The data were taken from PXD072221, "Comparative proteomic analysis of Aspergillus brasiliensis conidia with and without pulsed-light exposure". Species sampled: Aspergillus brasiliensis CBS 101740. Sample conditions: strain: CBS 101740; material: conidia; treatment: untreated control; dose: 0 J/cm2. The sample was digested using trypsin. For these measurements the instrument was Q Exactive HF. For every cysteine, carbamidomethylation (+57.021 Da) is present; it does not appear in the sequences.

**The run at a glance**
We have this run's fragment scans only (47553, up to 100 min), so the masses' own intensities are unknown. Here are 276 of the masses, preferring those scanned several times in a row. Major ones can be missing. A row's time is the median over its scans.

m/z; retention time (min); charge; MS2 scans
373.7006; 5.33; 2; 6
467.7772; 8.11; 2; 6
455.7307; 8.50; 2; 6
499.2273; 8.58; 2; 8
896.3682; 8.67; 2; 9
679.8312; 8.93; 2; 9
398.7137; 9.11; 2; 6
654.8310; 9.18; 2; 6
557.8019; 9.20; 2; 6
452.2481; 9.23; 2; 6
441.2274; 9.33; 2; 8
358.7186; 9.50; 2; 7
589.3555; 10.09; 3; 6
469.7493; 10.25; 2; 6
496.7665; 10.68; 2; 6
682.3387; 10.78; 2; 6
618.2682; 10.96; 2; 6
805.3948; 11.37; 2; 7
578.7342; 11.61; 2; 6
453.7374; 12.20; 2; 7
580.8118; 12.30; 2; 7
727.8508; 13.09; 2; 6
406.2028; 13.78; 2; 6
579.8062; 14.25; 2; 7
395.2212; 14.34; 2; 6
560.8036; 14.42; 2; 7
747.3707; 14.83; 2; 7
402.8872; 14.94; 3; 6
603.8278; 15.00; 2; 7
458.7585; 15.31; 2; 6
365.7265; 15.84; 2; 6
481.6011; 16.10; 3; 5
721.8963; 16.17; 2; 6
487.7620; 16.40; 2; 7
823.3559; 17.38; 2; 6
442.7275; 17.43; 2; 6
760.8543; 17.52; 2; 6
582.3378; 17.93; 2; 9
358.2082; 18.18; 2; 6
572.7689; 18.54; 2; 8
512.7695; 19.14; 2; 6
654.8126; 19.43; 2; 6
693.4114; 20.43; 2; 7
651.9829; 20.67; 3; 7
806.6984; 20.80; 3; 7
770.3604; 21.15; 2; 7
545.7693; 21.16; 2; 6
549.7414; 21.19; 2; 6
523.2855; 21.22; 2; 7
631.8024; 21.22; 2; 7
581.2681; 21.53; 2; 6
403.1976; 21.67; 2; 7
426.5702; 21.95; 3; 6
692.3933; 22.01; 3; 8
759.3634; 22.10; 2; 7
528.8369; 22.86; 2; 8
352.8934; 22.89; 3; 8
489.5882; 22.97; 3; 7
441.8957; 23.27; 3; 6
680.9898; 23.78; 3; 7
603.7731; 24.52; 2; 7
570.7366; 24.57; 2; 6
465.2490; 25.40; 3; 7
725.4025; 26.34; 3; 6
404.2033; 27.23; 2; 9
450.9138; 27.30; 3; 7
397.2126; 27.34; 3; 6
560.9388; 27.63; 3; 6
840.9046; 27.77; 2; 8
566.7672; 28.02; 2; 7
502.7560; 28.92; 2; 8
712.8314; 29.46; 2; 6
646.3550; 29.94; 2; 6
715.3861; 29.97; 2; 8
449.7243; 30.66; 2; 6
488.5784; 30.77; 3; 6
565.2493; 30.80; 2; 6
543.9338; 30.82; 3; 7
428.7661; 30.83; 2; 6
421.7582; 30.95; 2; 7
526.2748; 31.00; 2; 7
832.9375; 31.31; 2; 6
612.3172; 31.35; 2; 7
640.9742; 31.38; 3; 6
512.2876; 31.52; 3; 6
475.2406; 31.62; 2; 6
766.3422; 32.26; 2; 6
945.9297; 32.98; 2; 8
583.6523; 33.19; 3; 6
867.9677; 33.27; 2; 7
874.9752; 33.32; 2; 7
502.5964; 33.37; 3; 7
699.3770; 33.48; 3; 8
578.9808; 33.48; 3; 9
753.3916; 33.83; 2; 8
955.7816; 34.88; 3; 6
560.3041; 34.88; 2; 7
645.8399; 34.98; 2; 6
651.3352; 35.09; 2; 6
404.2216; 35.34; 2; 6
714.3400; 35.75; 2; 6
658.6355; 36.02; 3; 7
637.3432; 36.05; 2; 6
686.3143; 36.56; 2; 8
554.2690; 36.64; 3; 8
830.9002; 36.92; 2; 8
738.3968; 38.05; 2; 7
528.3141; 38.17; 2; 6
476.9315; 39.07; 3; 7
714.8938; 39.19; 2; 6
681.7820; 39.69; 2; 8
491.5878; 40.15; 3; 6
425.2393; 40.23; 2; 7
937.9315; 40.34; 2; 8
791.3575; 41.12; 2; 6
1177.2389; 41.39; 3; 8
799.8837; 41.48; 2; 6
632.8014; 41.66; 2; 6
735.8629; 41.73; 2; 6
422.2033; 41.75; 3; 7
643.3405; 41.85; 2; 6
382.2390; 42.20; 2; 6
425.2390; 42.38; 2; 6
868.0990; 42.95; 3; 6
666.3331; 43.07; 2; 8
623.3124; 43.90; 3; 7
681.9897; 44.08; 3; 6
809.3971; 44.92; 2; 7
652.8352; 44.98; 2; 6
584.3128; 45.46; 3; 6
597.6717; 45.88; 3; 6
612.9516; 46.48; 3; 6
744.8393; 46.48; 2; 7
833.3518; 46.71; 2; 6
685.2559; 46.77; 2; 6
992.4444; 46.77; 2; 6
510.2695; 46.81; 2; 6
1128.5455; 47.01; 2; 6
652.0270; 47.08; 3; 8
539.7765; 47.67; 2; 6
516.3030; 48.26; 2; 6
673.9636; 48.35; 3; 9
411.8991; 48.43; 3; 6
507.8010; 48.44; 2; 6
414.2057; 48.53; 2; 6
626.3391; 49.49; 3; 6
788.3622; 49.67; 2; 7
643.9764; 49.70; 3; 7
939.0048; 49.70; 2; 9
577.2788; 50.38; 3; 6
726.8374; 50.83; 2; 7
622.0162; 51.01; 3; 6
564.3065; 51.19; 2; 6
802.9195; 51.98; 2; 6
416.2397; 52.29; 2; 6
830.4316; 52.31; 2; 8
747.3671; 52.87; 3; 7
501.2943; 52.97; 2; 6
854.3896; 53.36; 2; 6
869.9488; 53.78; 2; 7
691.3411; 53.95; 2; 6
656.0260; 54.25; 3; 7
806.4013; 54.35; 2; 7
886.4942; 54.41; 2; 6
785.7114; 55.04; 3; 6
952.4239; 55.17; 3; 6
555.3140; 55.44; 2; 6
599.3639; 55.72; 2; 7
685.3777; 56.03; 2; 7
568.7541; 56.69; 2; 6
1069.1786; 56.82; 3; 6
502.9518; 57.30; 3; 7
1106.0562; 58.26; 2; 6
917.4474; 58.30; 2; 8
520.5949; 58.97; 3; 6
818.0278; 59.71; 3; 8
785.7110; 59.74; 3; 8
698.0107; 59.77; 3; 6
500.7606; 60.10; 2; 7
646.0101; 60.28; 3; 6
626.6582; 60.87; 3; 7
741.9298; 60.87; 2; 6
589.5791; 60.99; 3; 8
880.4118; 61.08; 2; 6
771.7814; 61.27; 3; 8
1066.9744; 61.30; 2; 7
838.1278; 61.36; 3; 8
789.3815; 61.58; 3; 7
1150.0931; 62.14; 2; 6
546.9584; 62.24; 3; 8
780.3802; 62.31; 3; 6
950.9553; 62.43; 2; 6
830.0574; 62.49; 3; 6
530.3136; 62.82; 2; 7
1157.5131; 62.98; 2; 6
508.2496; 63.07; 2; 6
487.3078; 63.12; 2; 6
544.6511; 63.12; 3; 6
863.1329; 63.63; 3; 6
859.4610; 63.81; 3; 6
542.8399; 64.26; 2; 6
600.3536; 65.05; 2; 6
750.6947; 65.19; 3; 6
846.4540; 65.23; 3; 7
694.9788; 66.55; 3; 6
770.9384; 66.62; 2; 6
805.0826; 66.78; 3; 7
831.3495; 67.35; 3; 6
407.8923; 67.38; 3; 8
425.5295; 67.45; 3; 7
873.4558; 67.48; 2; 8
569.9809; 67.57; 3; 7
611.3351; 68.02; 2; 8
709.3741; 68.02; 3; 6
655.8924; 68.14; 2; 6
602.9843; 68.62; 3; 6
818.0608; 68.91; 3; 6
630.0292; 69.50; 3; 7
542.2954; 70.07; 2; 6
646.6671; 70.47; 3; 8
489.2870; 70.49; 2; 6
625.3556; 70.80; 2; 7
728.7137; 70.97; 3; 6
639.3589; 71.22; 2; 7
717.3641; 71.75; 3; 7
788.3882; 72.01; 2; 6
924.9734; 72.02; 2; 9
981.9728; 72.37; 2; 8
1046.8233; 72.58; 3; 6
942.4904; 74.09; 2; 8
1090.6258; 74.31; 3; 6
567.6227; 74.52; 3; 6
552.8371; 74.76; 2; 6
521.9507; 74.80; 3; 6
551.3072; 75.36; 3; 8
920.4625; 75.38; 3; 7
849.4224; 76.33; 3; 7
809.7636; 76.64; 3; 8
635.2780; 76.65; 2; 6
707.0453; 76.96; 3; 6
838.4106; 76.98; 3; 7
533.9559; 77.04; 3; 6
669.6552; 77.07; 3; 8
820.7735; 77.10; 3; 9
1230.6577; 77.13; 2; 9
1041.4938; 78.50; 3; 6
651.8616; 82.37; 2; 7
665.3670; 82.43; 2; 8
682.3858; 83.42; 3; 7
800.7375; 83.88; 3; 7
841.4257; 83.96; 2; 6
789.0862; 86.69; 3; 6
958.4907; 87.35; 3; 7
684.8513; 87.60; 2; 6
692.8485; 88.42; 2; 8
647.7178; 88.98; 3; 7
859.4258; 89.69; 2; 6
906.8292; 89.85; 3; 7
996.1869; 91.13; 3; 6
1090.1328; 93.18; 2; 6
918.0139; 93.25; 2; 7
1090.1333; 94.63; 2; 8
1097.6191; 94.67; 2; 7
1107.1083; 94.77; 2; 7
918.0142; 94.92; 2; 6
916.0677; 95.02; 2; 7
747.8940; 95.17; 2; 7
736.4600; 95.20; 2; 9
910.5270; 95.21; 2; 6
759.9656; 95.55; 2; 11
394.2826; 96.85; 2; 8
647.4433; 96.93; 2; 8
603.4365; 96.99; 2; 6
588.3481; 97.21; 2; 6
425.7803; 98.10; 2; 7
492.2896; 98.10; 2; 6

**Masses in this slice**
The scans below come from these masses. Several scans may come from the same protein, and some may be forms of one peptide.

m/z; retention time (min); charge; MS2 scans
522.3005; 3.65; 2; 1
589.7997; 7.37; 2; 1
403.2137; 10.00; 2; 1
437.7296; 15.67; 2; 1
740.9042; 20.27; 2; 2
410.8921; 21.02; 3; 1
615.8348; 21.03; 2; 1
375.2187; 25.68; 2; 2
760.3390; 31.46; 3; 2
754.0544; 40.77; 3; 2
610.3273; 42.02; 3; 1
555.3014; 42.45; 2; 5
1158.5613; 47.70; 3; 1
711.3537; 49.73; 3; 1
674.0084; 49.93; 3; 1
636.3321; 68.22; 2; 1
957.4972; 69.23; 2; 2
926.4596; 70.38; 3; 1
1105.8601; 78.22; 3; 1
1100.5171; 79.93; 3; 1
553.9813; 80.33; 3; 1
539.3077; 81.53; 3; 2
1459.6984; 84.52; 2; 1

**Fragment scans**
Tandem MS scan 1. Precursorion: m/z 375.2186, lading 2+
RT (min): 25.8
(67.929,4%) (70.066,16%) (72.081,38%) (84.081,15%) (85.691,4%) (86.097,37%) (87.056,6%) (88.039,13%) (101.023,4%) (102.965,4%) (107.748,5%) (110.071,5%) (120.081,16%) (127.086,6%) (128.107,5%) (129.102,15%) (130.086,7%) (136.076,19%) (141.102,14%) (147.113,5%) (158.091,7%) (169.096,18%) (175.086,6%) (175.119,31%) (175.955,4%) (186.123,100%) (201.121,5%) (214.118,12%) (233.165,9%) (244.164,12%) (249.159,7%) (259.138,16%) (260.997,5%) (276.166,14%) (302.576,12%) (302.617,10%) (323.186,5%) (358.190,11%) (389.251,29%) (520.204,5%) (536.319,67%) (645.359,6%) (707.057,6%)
Best candidate: no peptide assigned

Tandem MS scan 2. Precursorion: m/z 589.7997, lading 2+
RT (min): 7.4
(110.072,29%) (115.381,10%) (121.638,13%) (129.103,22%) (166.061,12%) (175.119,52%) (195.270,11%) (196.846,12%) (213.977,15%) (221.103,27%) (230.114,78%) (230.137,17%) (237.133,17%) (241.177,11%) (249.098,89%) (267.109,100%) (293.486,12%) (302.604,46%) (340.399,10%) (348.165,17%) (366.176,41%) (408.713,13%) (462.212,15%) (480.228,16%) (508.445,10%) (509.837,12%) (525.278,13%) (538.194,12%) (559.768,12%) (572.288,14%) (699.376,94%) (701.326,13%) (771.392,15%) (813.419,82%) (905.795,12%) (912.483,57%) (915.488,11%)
Best candidate: EHVNPQVAER, 99%
From: Eukaryotic translation initiation factor 3 subunit G (TIF35, A0A1L9UJK3)
Peaks accounted for:
* 267.109 = b2
* 699.376 = y6
* 249.098 = b2-H2O
* 813.419 = y7
* 912.483 = y8
* 175.119 = y1
* 366.176 = b3
* 110.072 = imm. H
* 237.133 = internal HV
* 348.165 = b3-H2O
* 462.212 = b4-H2O
* 525.278 = y9^2+

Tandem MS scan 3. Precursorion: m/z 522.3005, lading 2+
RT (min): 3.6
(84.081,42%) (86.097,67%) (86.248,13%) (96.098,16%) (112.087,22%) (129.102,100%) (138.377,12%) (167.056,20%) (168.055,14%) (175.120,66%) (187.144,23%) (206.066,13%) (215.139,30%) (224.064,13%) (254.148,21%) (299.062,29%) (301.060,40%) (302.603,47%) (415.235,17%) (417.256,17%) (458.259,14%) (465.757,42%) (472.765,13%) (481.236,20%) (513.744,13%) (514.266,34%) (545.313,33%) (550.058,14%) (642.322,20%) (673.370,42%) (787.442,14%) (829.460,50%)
Best candidate: LTGVQQGGKR, 99%
From: Catalase core domain-containing protein (ASPBRDRAFT_208500, A0A1L9UDN4)
Peaks accounted for:
* 86.097 = imm. L/I
* 175.120 = y1
* 829.460 = y8
* 465.757 = y9^2+
* 84.081 = imm. K-NH3
* 673.370 = y6
* 545.313 = y5
* 215.139 = b2
* 187.144 = a2
* 112.087 = imm. R-NH3
* 254.148 = b3-H2O
* 417.256 = y4
* 415.235 = y8^2+

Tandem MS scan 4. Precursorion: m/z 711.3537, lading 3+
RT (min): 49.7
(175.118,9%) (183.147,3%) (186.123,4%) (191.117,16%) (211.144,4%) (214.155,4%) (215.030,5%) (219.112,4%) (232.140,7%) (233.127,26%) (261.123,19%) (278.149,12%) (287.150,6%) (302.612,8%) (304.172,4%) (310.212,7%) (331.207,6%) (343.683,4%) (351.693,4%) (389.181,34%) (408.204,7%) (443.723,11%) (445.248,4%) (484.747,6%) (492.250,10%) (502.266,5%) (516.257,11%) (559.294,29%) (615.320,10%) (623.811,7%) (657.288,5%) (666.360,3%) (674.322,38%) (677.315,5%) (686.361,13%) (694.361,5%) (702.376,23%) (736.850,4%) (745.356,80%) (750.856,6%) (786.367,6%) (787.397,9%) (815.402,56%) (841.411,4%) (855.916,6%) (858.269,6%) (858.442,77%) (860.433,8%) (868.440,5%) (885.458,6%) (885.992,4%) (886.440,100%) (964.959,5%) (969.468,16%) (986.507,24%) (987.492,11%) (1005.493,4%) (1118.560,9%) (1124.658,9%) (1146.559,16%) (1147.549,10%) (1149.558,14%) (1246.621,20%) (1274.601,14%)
Best candidate: FRPDVAEAPYQLADNNVGR, 99%
From: Catalase core domain-containing protein (ASPBRDRAFT_208500, A0A1L9UDN4)
Peaks accounted for:
* 886.440 = b8
* 745.356 = y7
* 858.442 = y8
* 815.402 = b7
* 674.322 = y6
* 389.181 = internal PYQ
* 559.294 = y5
* 233.127 = internal PY-CO
* 986.507 = y9
* 1246.621 = y11
* 261.123 = internal PY
* 969.468 = y9-NH3
* 1146.559 = b10
* 1149.558 = y10
* 1274.601 = b11
* 686.361 = b6
* 516.257 = b4
* 443.723 = b8^2+
* 615.320 = b5
* 492.250 = b9^2+
* 175.118 = y1
* 1118.560 = a10
* 408.204 = b7^2+
* 623.811 = y11^2+
* 232.140 = y2
* 484.747 = y9-H2O^2+
* 331.207 = y3
* 750.856 = y14-NH3^2+
* 287.150 = b2-NH3
* 868.440 = b8-H2O
* 502.266 = internal PYQL
* 694.361 = b12^2+
* 657.288 = y6-NH3
* 304.172 = b2
* 445.248 = y4
* 841.411 = y8-NH3
* 343.683 = b6^2+

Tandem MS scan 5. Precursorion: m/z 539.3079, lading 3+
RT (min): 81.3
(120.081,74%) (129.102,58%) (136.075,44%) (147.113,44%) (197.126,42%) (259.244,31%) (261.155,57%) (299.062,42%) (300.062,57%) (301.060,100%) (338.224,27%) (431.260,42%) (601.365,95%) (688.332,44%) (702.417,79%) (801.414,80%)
Best candidate: KMDIAELLTGLAVGGK, 90%
From: Glycylpeptide N-tetradecanoyltransferase (ASPBRDRAFT_127712, A0A1L9UHW5)
Peaks accounted for:
* 601.365 = y7
* 801.414 = b7
* 702.417 = y8
* 129.102 = y1-H2O
* 261.155 = y3
* 688.332 = b6
* 147.113 = y1
* 431.260 = y5

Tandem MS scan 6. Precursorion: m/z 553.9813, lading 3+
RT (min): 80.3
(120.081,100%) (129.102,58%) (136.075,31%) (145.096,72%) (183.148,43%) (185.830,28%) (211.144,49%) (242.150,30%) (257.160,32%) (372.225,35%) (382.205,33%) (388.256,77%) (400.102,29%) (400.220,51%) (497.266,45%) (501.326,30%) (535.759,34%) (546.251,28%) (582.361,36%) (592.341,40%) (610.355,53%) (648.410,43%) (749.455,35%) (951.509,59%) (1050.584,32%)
Best candidate: TAGGLPLVSDTFLLQK, 90%
From: Catalase core domain-containing protein (ASPBRDRAFT_208500, A0A1L9UDN4)
Peaks accounted for:
* 120.081 = imm. F
* 388.256 = y3
* 145.096 = a2
* 951.509 = y8
* 129.102 = y1-H2O
* 610.355 = b7
* 400.220 = b5
* 211.144 = internal LP
* 497.266 = b6
* 183.148 = internal LP-CO
* 648.410 = y5
* 592.341 = b7-H2O
* 582.361 = a7
* 749.455 = y6
* 372.225 = a5
* 382.205 = b5-H2O
* 1050.584 = y9
* 257.160 = y2-H2O
* 242.150 = internal LQ

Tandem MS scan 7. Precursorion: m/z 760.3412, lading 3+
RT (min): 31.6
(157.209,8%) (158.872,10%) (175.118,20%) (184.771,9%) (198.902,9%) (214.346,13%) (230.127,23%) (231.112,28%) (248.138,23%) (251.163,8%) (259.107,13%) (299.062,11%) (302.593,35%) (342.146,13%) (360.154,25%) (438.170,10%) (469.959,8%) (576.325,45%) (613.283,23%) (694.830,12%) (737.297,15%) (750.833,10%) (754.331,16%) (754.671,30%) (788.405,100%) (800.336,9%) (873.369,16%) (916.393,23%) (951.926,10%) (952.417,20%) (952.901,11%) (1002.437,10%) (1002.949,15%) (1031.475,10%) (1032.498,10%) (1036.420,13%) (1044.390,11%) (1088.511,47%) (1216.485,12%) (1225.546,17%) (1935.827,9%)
Best candidate: QFTADEAQYHGGADPDWSKR, 99%
From: Catalase core domain-containing protein (ASPBRDRAFT_208500, A0A1L9UDN4)
Peaks accounted for:
* 788.405 = y6
* 1088.511 = y10
* 576.325 = y4
* 754.671 = precursor-NH3^3+
* 360.154 = b3-NH3
* 916.393 = y16^2+
* 248.138 = a2
* 613.283 = y11^2+
* 175.118 = y1
* 754.331 = precursor-H2O^3+
* 873.369 = b8-H2O
* 737.297 = b14-H2O^2+
* 259.107 = b2-NH3
* 1036.420 = b9-H2O
* 694.830 = y12^2+
* 951.926 = y17^2+
* 1031.475 = y9
* 1002.437 = y18^2+

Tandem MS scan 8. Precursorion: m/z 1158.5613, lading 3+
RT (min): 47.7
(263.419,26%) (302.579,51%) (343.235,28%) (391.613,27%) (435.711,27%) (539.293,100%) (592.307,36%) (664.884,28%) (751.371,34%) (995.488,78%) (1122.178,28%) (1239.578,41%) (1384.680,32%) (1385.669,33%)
Best candidate: LTGVQQGGKREDDGPYFTNNEGIPFPDPAHSK picked at isotope +2, 45%; alternatively LTGVQQGGKREDDGPYFTN(+0.98)NEGIPFPDPAHSK picked at isotope +1, 5%; alternatively LTGVQQGGKREDDGPYFTNN(+0.98)EGIPFPDPAHSK picked at isotope +1, 5%
From: Catalase core domain-containing protein (ASPBRDRAFT_208500, A0A1L9UDN4), if the peptide is right
Peaks accounted for under the best match:
* 539.293 = y5
* 995.488 = y9
* 751.371 = y7
* 1385.669 = y25-H2O^2+
* 1384.680 = b13

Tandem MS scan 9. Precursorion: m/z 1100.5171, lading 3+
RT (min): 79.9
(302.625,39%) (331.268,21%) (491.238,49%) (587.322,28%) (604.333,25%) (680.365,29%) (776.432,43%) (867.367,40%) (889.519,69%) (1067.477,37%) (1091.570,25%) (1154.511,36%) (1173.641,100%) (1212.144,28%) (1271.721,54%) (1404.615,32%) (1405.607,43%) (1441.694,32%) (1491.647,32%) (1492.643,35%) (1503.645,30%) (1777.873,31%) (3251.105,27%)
Best candidate: IGINLHQIPVNCPFMASSYSSLNFDGQMR picked at isotope +3, 55%; alternatively IGINLHQIPVN(+0.98)CPFMASSYSSLNFDGQMR picked at isotope +2, 35%
From: Catalase core domain-containing protein (ASPBRDRAFT_208500, A0A1L9UDN4)
Peaks accounted for under the best match:
* 889.519 = b8
* 491.238 = y4
* 1405.607 = y12 iso1
* 776.432 = b7
* 867.367 = y7
* 1067.477 = y9
* 1154.511 = y10
* 1492.643 = y13 iso1
* 1404.615 = y12
* 1491.647 = y13
* 680.365 = b12^2+

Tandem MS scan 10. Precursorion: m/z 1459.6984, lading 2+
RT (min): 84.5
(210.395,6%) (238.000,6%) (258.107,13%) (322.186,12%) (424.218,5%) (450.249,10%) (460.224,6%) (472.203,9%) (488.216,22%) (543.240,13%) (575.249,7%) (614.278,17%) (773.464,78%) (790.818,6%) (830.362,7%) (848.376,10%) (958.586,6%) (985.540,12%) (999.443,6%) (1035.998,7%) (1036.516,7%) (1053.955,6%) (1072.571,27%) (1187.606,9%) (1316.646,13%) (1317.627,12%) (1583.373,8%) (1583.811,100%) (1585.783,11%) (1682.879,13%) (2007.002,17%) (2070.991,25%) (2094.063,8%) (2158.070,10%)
Best candidate: DVEQAAFSPGSM(+15.99)VPGIEDSPDPLLQFR, 99%
From: Catalase core domain-containing protein (ASPBRDRAFT_208500, A0A1L9UDN4)
Peaks accounted for:
* 1583.811 = y14
* 773.464 = y6
* 1072.571 = y9
* 2070.991 = y19
* 488.216 = internal PGSM(+15.99)V
* 614.278 = b6
* 2007.002 = y19-CH4SO
* 1682.879 = y15
* 1316.646 = y11
* 258.107 = internal EQ
* 543.240 = b5
* 322.186 = y2
* 985.540 = y8
* 450.249 = y3
* 848.376 = b8
* 2158.070 = y20
* 1187.606 = y10
* 472.203 = b4
* 830.362 = b8-H2O
* 1035.998 = y19^2+

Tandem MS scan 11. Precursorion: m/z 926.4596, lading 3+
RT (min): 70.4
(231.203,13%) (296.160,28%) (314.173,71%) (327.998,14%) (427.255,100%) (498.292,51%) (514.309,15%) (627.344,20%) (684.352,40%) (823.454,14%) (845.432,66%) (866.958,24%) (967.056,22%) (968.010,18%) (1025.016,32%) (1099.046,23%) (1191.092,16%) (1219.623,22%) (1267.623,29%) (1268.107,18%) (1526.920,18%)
Best candidate: GNAPGPSFDTTSVGEN(+0.98)IVFRPSVNWK, 55%; alternatively GNAPGPSFDTTSVGENIVFRPSVN(+0.98)WK, 20%
From: Eukaryotic translation initiation factor 3 subunit G (TIF35, A0A1L9UJK3), if the peptide is right
Peaks accounted for under the best match:
* 866.958 = y15^2+
* 1099.046 = y19^2+
* 1219.623 = y22^2+
* 1268.107 = y23^2+
* 968.010 = y17^2+
* 1191.092 = y21^2+
* 823.454 = y14^2+

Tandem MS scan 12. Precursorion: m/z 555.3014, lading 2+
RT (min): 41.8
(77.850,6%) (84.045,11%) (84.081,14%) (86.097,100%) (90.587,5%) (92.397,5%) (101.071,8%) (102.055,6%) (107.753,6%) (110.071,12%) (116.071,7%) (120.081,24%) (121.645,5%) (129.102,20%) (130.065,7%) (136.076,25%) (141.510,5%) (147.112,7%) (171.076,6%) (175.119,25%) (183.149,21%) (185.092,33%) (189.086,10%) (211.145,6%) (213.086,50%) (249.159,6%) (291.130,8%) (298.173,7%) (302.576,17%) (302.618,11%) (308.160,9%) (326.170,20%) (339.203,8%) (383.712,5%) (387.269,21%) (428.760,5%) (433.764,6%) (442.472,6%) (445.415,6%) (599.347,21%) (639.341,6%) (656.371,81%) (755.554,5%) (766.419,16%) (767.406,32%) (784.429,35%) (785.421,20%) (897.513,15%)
Best candidate: DPIQGPDVIR, 99%
From: Catalase core domain-containing protein (ASPBRDRAFT_208500, A0A1L9UDN4)
Peaks accounted for:
* 86.097 = imm. L/I
* 656.371 = y6
* 213.086 = b2
* 784.429 = y7
* 185.092 = a2
* 767.406 = y7-NH3
* 175.119 = y1
* 183.149 = internal PI-CO
* 387.269 = y3
* 599.347 = y5
* 326.170 = b3
* 766.419 = y7-H2O
* 897.513 = y8
* 84.045 = imm. Q-NH3
* 308.160 = b3-H2O
* 339.203 = internal PIQ
* 101.071 = imm. Q
* 298.173 = a3
* 639.341 = y6-NH3
* 211.145 = internal PI
* 383.712 = y7-H2O^2+

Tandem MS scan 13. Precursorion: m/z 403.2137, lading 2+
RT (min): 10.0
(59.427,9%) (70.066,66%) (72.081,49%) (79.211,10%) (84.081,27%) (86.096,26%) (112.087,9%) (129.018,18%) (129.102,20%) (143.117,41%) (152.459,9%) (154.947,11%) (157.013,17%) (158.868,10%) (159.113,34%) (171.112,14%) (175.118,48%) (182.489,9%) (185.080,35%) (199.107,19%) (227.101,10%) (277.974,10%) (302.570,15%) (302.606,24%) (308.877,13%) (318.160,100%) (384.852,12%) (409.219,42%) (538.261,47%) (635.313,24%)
Best candidate: VAPEYAR, 95%
From: Catalase core domain-containing protein (ASPBRDRAFT_208500, A0A1L9UDN4)
Peaks accounted for:
* 318.160 = y5^2+
* 70.066 = imm. P
* 72.081 = imm. V
* 175.118 = y1
* 538.261 = y4
* 409.219 = y3
* 143.117 = a2
* 635.313 = y5
* 199.107 = internal PE-CO
* 171.112 = b2
* 227.101 = internal PE
* 112.087 = imm. R-NH3

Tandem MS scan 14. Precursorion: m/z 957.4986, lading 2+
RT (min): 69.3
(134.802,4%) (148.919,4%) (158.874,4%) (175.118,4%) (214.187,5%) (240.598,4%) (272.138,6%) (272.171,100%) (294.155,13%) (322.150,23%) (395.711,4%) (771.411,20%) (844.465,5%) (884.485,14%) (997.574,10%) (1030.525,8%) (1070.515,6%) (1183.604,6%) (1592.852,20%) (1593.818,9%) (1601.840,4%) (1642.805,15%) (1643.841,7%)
Best candidate: (+42.01)-AAHPLQALGEAVGAAGADPR, 90%
From: Catalase core domain-containing protein (ASPBRDRAFT_208500, A0A1L9UDN4)
Peaks accounted for:
* 272.171 = y2
* 322.150 = b3
* 1592.852 = y17
* 1642.805 = b18
* 294.155 = a3
* 1030.525 = b10
* 1183.604 = y13
* 1070.515 = y12
* 844.465 = b8
* 175.118 = y1

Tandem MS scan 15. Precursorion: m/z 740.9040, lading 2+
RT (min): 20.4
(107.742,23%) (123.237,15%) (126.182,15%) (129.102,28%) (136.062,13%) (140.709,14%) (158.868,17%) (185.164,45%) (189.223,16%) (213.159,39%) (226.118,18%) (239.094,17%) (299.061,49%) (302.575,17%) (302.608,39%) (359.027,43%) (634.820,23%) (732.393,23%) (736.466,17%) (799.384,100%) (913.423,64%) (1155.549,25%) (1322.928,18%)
Best candidate: LVLNKNPENFHR, 90%
From: Catalase core domain-containing protein (ASPBRDRAFT_208500, A0A1L9UDN4)
Peaks accounted for:
* 799.384 = y6
* 913.423 = y7
* 185.164 = a2
* 213.159 = b2
* 1155.549 = y9
* 732.393 = precursor-NH3^2+
* 634.820 = y10^2+

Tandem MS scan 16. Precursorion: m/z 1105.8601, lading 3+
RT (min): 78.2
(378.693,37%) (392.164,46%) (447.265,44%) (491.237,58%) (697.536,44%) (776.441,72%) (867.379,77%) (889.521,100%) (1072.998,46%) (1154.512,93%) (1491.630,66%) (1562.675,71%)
Best candidate: IGINLHQIPVNCPFM(+15.99)ASSYSSLNFDGQMR picked at isotope +3, 80%; alternatively IGINLHQIPVN(+0.98)CPFM(+15.99)ASSYSSLNFDGQMR picked at isotope +2, 5%
From: Catalase core domain-containing protein (ASPBRDRAFT_208500, A0A1L9UDN4)
Peaks accounted for under the best match:
* 889.521 = b8
* 1154.512 = y10
* 867.379 = y7
* 776.441 = b7
* 1562.675 = y14
* 1491.630 = y13
* 491.237 = y4
* 392.164 = internal PFM(+15.99)

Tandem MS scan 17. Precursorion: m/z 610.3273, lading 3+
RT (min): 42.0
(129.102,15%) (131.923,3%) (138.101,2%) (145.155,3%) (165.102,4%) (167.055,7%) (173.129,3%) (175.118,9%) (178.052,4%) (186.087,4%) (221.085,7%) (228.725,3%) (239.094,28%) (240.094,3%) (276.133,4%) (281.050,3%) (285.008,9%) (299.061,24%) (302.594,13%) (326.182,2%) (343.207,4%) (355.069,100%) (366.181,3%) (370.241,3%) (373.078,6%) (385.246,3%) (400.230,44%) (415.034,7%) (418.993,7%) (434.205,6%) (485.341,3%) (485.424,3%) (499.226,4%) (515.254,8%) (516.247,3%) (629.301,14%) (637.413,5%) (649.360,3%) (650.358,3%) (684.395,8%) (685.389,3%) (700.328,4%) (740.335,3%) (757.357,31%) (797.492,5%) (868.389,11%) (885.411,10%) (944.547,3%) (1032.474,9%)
Best candidate: IKQLNSLFQGANDGPAR, 99%
From: Catalase core domain-containing protein (ASPBRDRAFT_208500, A0A1L9UDN4)
Peaks accounted for:
* 400.230 = y4
* 757.357 = y8
* 629.301 = y6
* 868.389 = y9-NH3
* 885.411 = y9
* 175.118 = y1
* 1032.474 = y10
* 684.395 = b6
* 515.254 = y5
* 434.205 = y9-H2O^2+
* 797.492 = b7
* 700.328 = y7
* 343.207 = y3
* 370.241 = b3
* 944.547 = b8
* 649.360 = b12-NH3^2+
* 740.335 = y8-NH3
* 326.182 = y3-NH3

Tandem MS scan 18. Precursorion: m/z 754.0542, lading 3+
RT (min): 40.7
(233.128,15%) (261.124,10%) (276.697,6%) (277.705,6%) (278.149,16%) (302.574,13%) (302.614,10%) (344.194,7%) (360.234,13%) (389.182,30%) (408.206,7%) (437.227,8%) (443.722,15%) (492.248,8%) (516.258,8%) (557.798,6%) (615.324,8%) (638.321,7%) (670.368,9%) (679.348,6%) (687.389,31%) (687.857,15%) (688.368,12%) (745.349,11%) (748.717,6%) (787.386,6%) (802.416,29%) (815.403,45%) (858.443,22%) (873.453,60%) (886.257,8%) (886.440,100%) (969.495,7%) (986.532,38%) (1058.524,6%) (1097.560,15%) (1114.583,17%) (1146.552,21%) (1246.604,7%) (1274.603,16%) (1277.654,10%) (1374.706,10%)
Relative to scan 4, the neutral mass is about 128.10 Da heavier. Shared peaks include scan 4's b5, b7, b7^2+, b8, b8^2+, b9^2+, b10 and b11. Moved by the same mass: that scan's y2 to 360.234 (y3 here), y5 to 687.389 (y6 here), y6 to 802.416 (y7 here), y7 to 873.453 (y8 here), y8 to 986.532 (y9 here).
Best candidate: FRPDVAEAPYQLADNNVGRK, 99%
From: Catalase core domain-containing protein (ASPBRDRAFT_208500, A0A1L9UDN4)
Peaks accounted for:
* 886.440 = b8
* 873.453 = y8
* 815.403 = b7
* 986.532 = y9
* 687.389 = y6
* 389.182 = internal PYQ
* 802.416 = y7
* 858.443 = a8
* 1146.552 = b10
* 1114.583 = y10
* 1274.603 = b11
* 233.128 = internal PY-CO
* 443.722 = b8^2+
* 1097.560 = y10-NH3
* 687.857 = y12^2+
* 360.234 = y3
* 261.124 = internal PY
* 1374.706 = y12
* 1277.654 = y11
* 670.368 = y6-NH3
* 615.324 = b5
* 516.258 = b4
* 437.227 = y8^2+
* 492.248 = b9^2+
* 969.495 = y9-NH3
* 344.194 = y6^2+
* 408.206 = b7^2+
* 557.798 = y10^2+
* 787.386 = b14^2+
* 679.348 = y12-NH3^2+

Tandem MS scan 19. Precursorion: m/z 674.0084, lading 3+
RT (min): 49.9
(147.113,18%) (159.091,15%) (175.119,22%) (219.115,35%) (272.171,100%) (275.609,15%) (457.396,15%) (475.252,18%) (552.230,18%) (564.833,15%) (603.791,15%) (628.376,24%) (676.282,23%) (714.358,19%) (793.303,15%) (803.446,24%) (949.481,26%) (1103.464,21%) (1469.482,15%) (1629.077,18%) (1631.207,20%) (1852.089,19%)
Best candidate: M(+15.99)AAHPLQALGEAVGAAGADPR picked at isotope +1, 85%
From: Catalase core domain-containing protein (ASPBRDRAFT_208500, A0A1L9UDN4)
Peaks accounted for:
* 272.171 = y2
* 949.481 = b9
* 175.119 = y1
* 714.358 = y8
* 475.252 = b9^2+
* 603.791 = b12^2+

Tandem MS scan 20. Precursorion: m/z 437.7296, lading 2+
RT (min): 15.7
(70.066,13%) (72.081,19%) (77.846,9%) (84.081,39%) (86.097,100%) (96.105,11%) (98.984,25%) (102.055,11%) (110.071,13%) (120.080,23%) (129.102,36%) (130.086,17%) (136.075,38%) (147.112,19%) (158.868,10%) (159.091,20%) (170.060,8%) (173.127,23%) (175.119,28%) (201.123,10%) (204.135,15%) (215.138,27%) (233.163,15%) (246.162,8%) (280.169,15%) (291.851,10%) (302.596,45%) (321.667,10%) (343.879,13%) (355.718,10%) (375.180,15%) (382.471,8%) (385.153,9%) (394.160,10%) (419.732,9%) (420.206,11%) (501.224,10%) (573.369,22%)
Best candidate: no confident match

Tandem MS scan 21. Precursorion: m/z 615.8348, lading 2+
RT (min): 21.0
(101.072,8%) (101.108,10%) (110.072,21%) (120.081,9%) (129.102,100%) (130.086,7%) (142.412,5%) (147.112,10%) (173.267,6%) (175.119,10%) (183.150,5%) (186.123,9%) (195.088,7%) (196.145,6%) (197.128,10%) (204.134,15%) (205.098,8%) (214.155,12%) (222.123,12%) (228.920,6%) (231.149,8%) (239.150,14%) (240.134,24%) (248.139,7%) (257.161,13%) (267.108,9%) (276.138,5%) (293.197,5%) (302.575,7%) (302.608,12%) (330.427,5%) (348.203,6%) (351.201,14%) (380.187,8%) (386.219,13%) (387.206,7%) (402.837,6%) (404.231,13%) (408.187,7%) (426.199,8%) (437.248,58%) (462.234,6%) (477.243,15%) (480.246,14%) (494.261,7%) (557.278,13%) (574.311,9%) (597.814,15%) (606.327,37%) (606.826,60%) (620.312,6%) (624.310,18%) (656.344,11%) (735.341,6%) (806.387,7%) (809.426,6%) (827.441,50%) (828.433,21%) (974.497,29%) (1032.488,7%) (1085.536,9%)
Best candidate: KQFPLHEFGK, 99%
From: Catalase core domain-containing protein (ASPBRDRAFT_208500, A0A1L9UDN4)
Peaks accounted for:
* 129.102 = y1-H2O
* 606.826 = precursor-H2O^2+
* 827.441 = y7
* 974.497 = y8
* 240.134 = b2-NH3
* 110.072 = imm. H
* 624.310 = internal PLHEF
* 204.134 = y2
* 477.243 = internal PLHE
* 239.150 = b2-H2O
* 351.201 = y3
* 480.246 = y4
* 257.161 = b2
* 386.219 = b3-H2O
* 404.231 = b3
* 101.108 = a1
* 147.112 = y1
* 1085.536 = y9-NH3
* 120.081 = imm. F
* 186.123 = y2-H2O
* 101.072 = imm. Q
* 387.206 = b3-NH3
* 130.086 = y1-NH3
* 348.203 = internal PLH
* 809.426 = y7-H2O
* 462.234 = y4-H2O

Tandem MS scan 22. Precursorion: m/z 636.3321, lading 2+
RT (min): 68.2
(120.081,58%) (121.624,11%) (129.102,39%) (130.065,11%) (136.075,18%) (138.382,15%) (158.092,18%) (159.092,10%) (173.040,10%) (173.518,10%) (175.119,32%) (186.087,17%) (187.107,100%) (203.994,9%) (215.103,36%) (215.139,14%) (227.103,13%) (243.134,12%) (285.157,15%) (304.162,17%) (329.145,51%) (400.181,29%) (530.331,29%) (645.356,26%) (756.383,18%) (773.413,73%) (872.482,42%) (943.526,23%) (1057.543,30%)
Best candidate: DVNAVQDLLER, 99%
From: Glycylpeptide N-tetradecanoyltransferase (ASPBRDRAFT_127712, A0A1L9UHW5)
Peaks accounted for:
* 187.107 = a2
* 773.413 = y6
* 329.145 = b3
* 872.482 = y7
* 215.103 = b2
* 175.119 = y1
* 530.331 = y4
* 400.181 = b4
* 645.356 = y5
* 943.526 = y8
* 158.092 = y1-NH3
* 756.383 = y6-NH3
* 186.087 = internal NA
* 304.162 = y2
* 285.157 = internal VNA
* 215.139 = internal LE-CO
* 243.134 = internal LE

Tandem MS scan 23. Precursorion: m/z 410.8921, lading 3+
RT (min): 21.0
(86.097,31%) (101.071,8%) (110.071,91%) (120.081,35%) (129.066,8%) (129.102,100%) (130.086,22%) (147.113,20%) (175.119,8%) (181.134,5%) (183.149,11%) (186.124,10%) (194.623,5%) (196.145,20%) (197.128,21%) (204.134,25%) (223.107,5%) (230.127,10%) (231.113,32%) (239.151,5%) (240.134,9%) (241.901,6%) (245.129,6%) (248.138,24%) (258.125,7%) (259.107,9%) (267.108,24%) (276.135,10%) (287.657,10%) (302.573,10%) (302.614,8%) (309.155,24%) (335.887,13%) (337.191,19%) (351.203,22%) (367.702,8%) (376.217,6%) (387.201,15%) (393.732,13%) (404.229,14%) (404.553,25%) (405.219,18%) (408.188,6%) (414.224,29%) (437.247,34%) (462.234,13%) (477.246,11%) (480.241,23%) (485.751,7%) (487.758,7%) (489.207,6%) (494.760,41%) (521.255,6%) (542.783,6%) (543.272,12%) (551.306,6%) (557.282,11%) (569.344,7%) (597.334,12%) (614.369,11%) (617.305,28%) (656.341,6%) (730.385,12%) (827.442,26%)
The same neutral mass as scan 21, in a different charge state and at about the same time. Shared peaks include scan 21's b3, y1, y2, y3, y4 and y7.
Best candidate: KQFPLHEFGK, 99%
From: Catalase core domain-containing protein (ASPBRDRAFT_208500, A0A1L9UDN4)
Peaks accounted for:
* 129.102 = y1-H2O
* 110.071 = imm. H
* 120.081 = b2-H2O^2+
* 86.097 = imm. L/I
* 414.224 = y7^2+
* 617.305 = y5
* 827.442 = y7
* 204.134 = y2
* 309.155 = y5^2+
* 267.108 = internal HE
* 248.138 = internal QF-CO
* 480.241 = y4
* 351.203 = y3
* 130.086 = y1-NH3
* 147.113 = y1
* 405.219 = precursor-NH3^3+
* 387.201 = b3-NH3
* 404.229 = b3
* 462.234 = y4-H2O
* 597.334 = b5-NH3
* 730.385 = y6
* 543.272 = y9-NH3^2+
* 614.369 = b5
* 477.246 = internal PLHE
* 186.124 = y2-H2O
* 276.135 = internal QF
* 240.134 = b2-NH3
* 101.071 = imm. Q
* 367.702 = b6-NH3^2+
* 487.758 = y8^2+
* 376.217 = b6^2+
* 245.129 = internal FP
* 542.783 = b9^2+
* 239.151 = b2-H2O

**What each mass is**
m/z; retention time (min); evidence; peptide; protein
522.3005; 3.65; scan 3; LTGVQQGGKR; Catalase core domain-containing protein (A0A1L9UDN4)
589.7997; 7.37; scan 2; EHVNPQVAER; TIF35
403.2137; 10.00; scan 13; VAPEYAR; Catalase core domain-containing protein (A0A1L9UDN4)
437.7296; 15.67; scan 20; unassigned; -
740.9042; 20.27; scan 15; LVLNKNPENFHR; Catalase core domain-containing protein (A0A1L9UDN4)
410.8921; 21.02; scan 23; KQFPLHEFGK; Catalase core domain-containing protein (A0A1L9UDN4)
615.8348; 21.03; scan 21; KQFPLHEFGK; Catalase core domain-containing protein (A0A1L9UDN4)
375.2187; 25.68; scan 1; unassigned; -
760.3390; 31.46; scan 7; QFTADEAQYHGGADPDWSKR; Catalase core domain-containing protein (A0A1L9UDN4)
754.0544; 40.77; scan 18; FRPDVAEAPYQLADNNVGRK; Catalase core domain-containing protein (A0A1L9UDN4)
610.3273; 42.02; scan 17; IKQLNSLFQGANDGPAR; Catalase core domain-containing protein (A0A1L9UDN4)
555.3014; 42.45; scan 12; DPIQGPDVIR; Catalase core domain-containing protein (A0A1L9UDN4)
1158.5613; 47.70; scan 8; LTGVQQGGKREDDGPYFTNNEGIPFPDPAHSK picked at isotope +2 (only a guess); Catalase core domain-containing protein (A0A1L9UDN4), if the peptide is right
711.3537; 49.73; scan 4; FRPDVAEAPYQLADNNVGR; Catalase core domain-containing protein (A0A1L9UDN4)
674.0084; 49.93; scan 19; M(+15.99)AAHPLQALGEAVGAAGADPR picked at isotope +1; Catalase core domain-containing protein (A0A1L9UDN4)
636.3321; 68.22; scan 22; DVNAVQDLLER; Glycylpeptide N-tetradecanoyltransferase (A0A1L9UHW5)
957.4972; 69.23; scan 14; (+42.01)-AAHPLQALGEAVGAAGADPR; Catalase core domain-containing protein (A0A1L9UDN4)
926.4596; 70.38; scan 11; GNAPGPSFDTTSVGEN(+0.98)IVFRPSVNWK (uncertain); TIF35, if the peptide is right
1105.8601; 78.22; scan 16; IGINLHQIPVNCPFM(+15.99)ASSYSSLNFDGQMR picked at isotope +3 (uncertain); Catalase core domain-containing protein (A0A1L9UDN4)
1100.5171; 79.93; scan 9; IGINLHQIPVNCPFMASSYSSLNFDGQMR picked at isotope +3 (uncertain); Catalase core domain-containing protein (A0A1L9UDN4)
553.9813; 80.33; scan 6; TAGGLPLVSDTFLLQK; Catalase core domain-containing protein (A0A1L9UDN4)
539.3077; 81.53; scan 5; KMDIAELLTGLAVGGK; Glycylpeptide N-tetradecanoyltransferase (A0A1L9UHW5)
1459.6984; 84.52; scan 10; DVEQAAFSPGSM(+15.99)VPGIEDSPDPLLQFR; Catalase core domain-containing protein (A0A1L9UDN4)

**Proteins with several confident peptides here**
- Scans 3, 4, 6, 7, 9, 10, 12, 13, 14, 15, 16, 17, 18, 19, 21 and 23: 14 peptides of Catalase core domain-containing protein (ASPBRDRAFT_208500, A0A1L9UDN4). These scans cover residues 1-38, 43-52, 75-90, 169-178, 256-275, 320-368, 380-408, 428-447 and 505-511 of its 566 residues. Scan 8 may belong here too.
- Scans 5 and 22: 2 peptides of Glycylpeptide N-tetradecanoyltransferase (ASPBRDRAFT_127712, A0A1L9UHW5). These scans cover residues 58-73 and 311-321 of its 491 residues.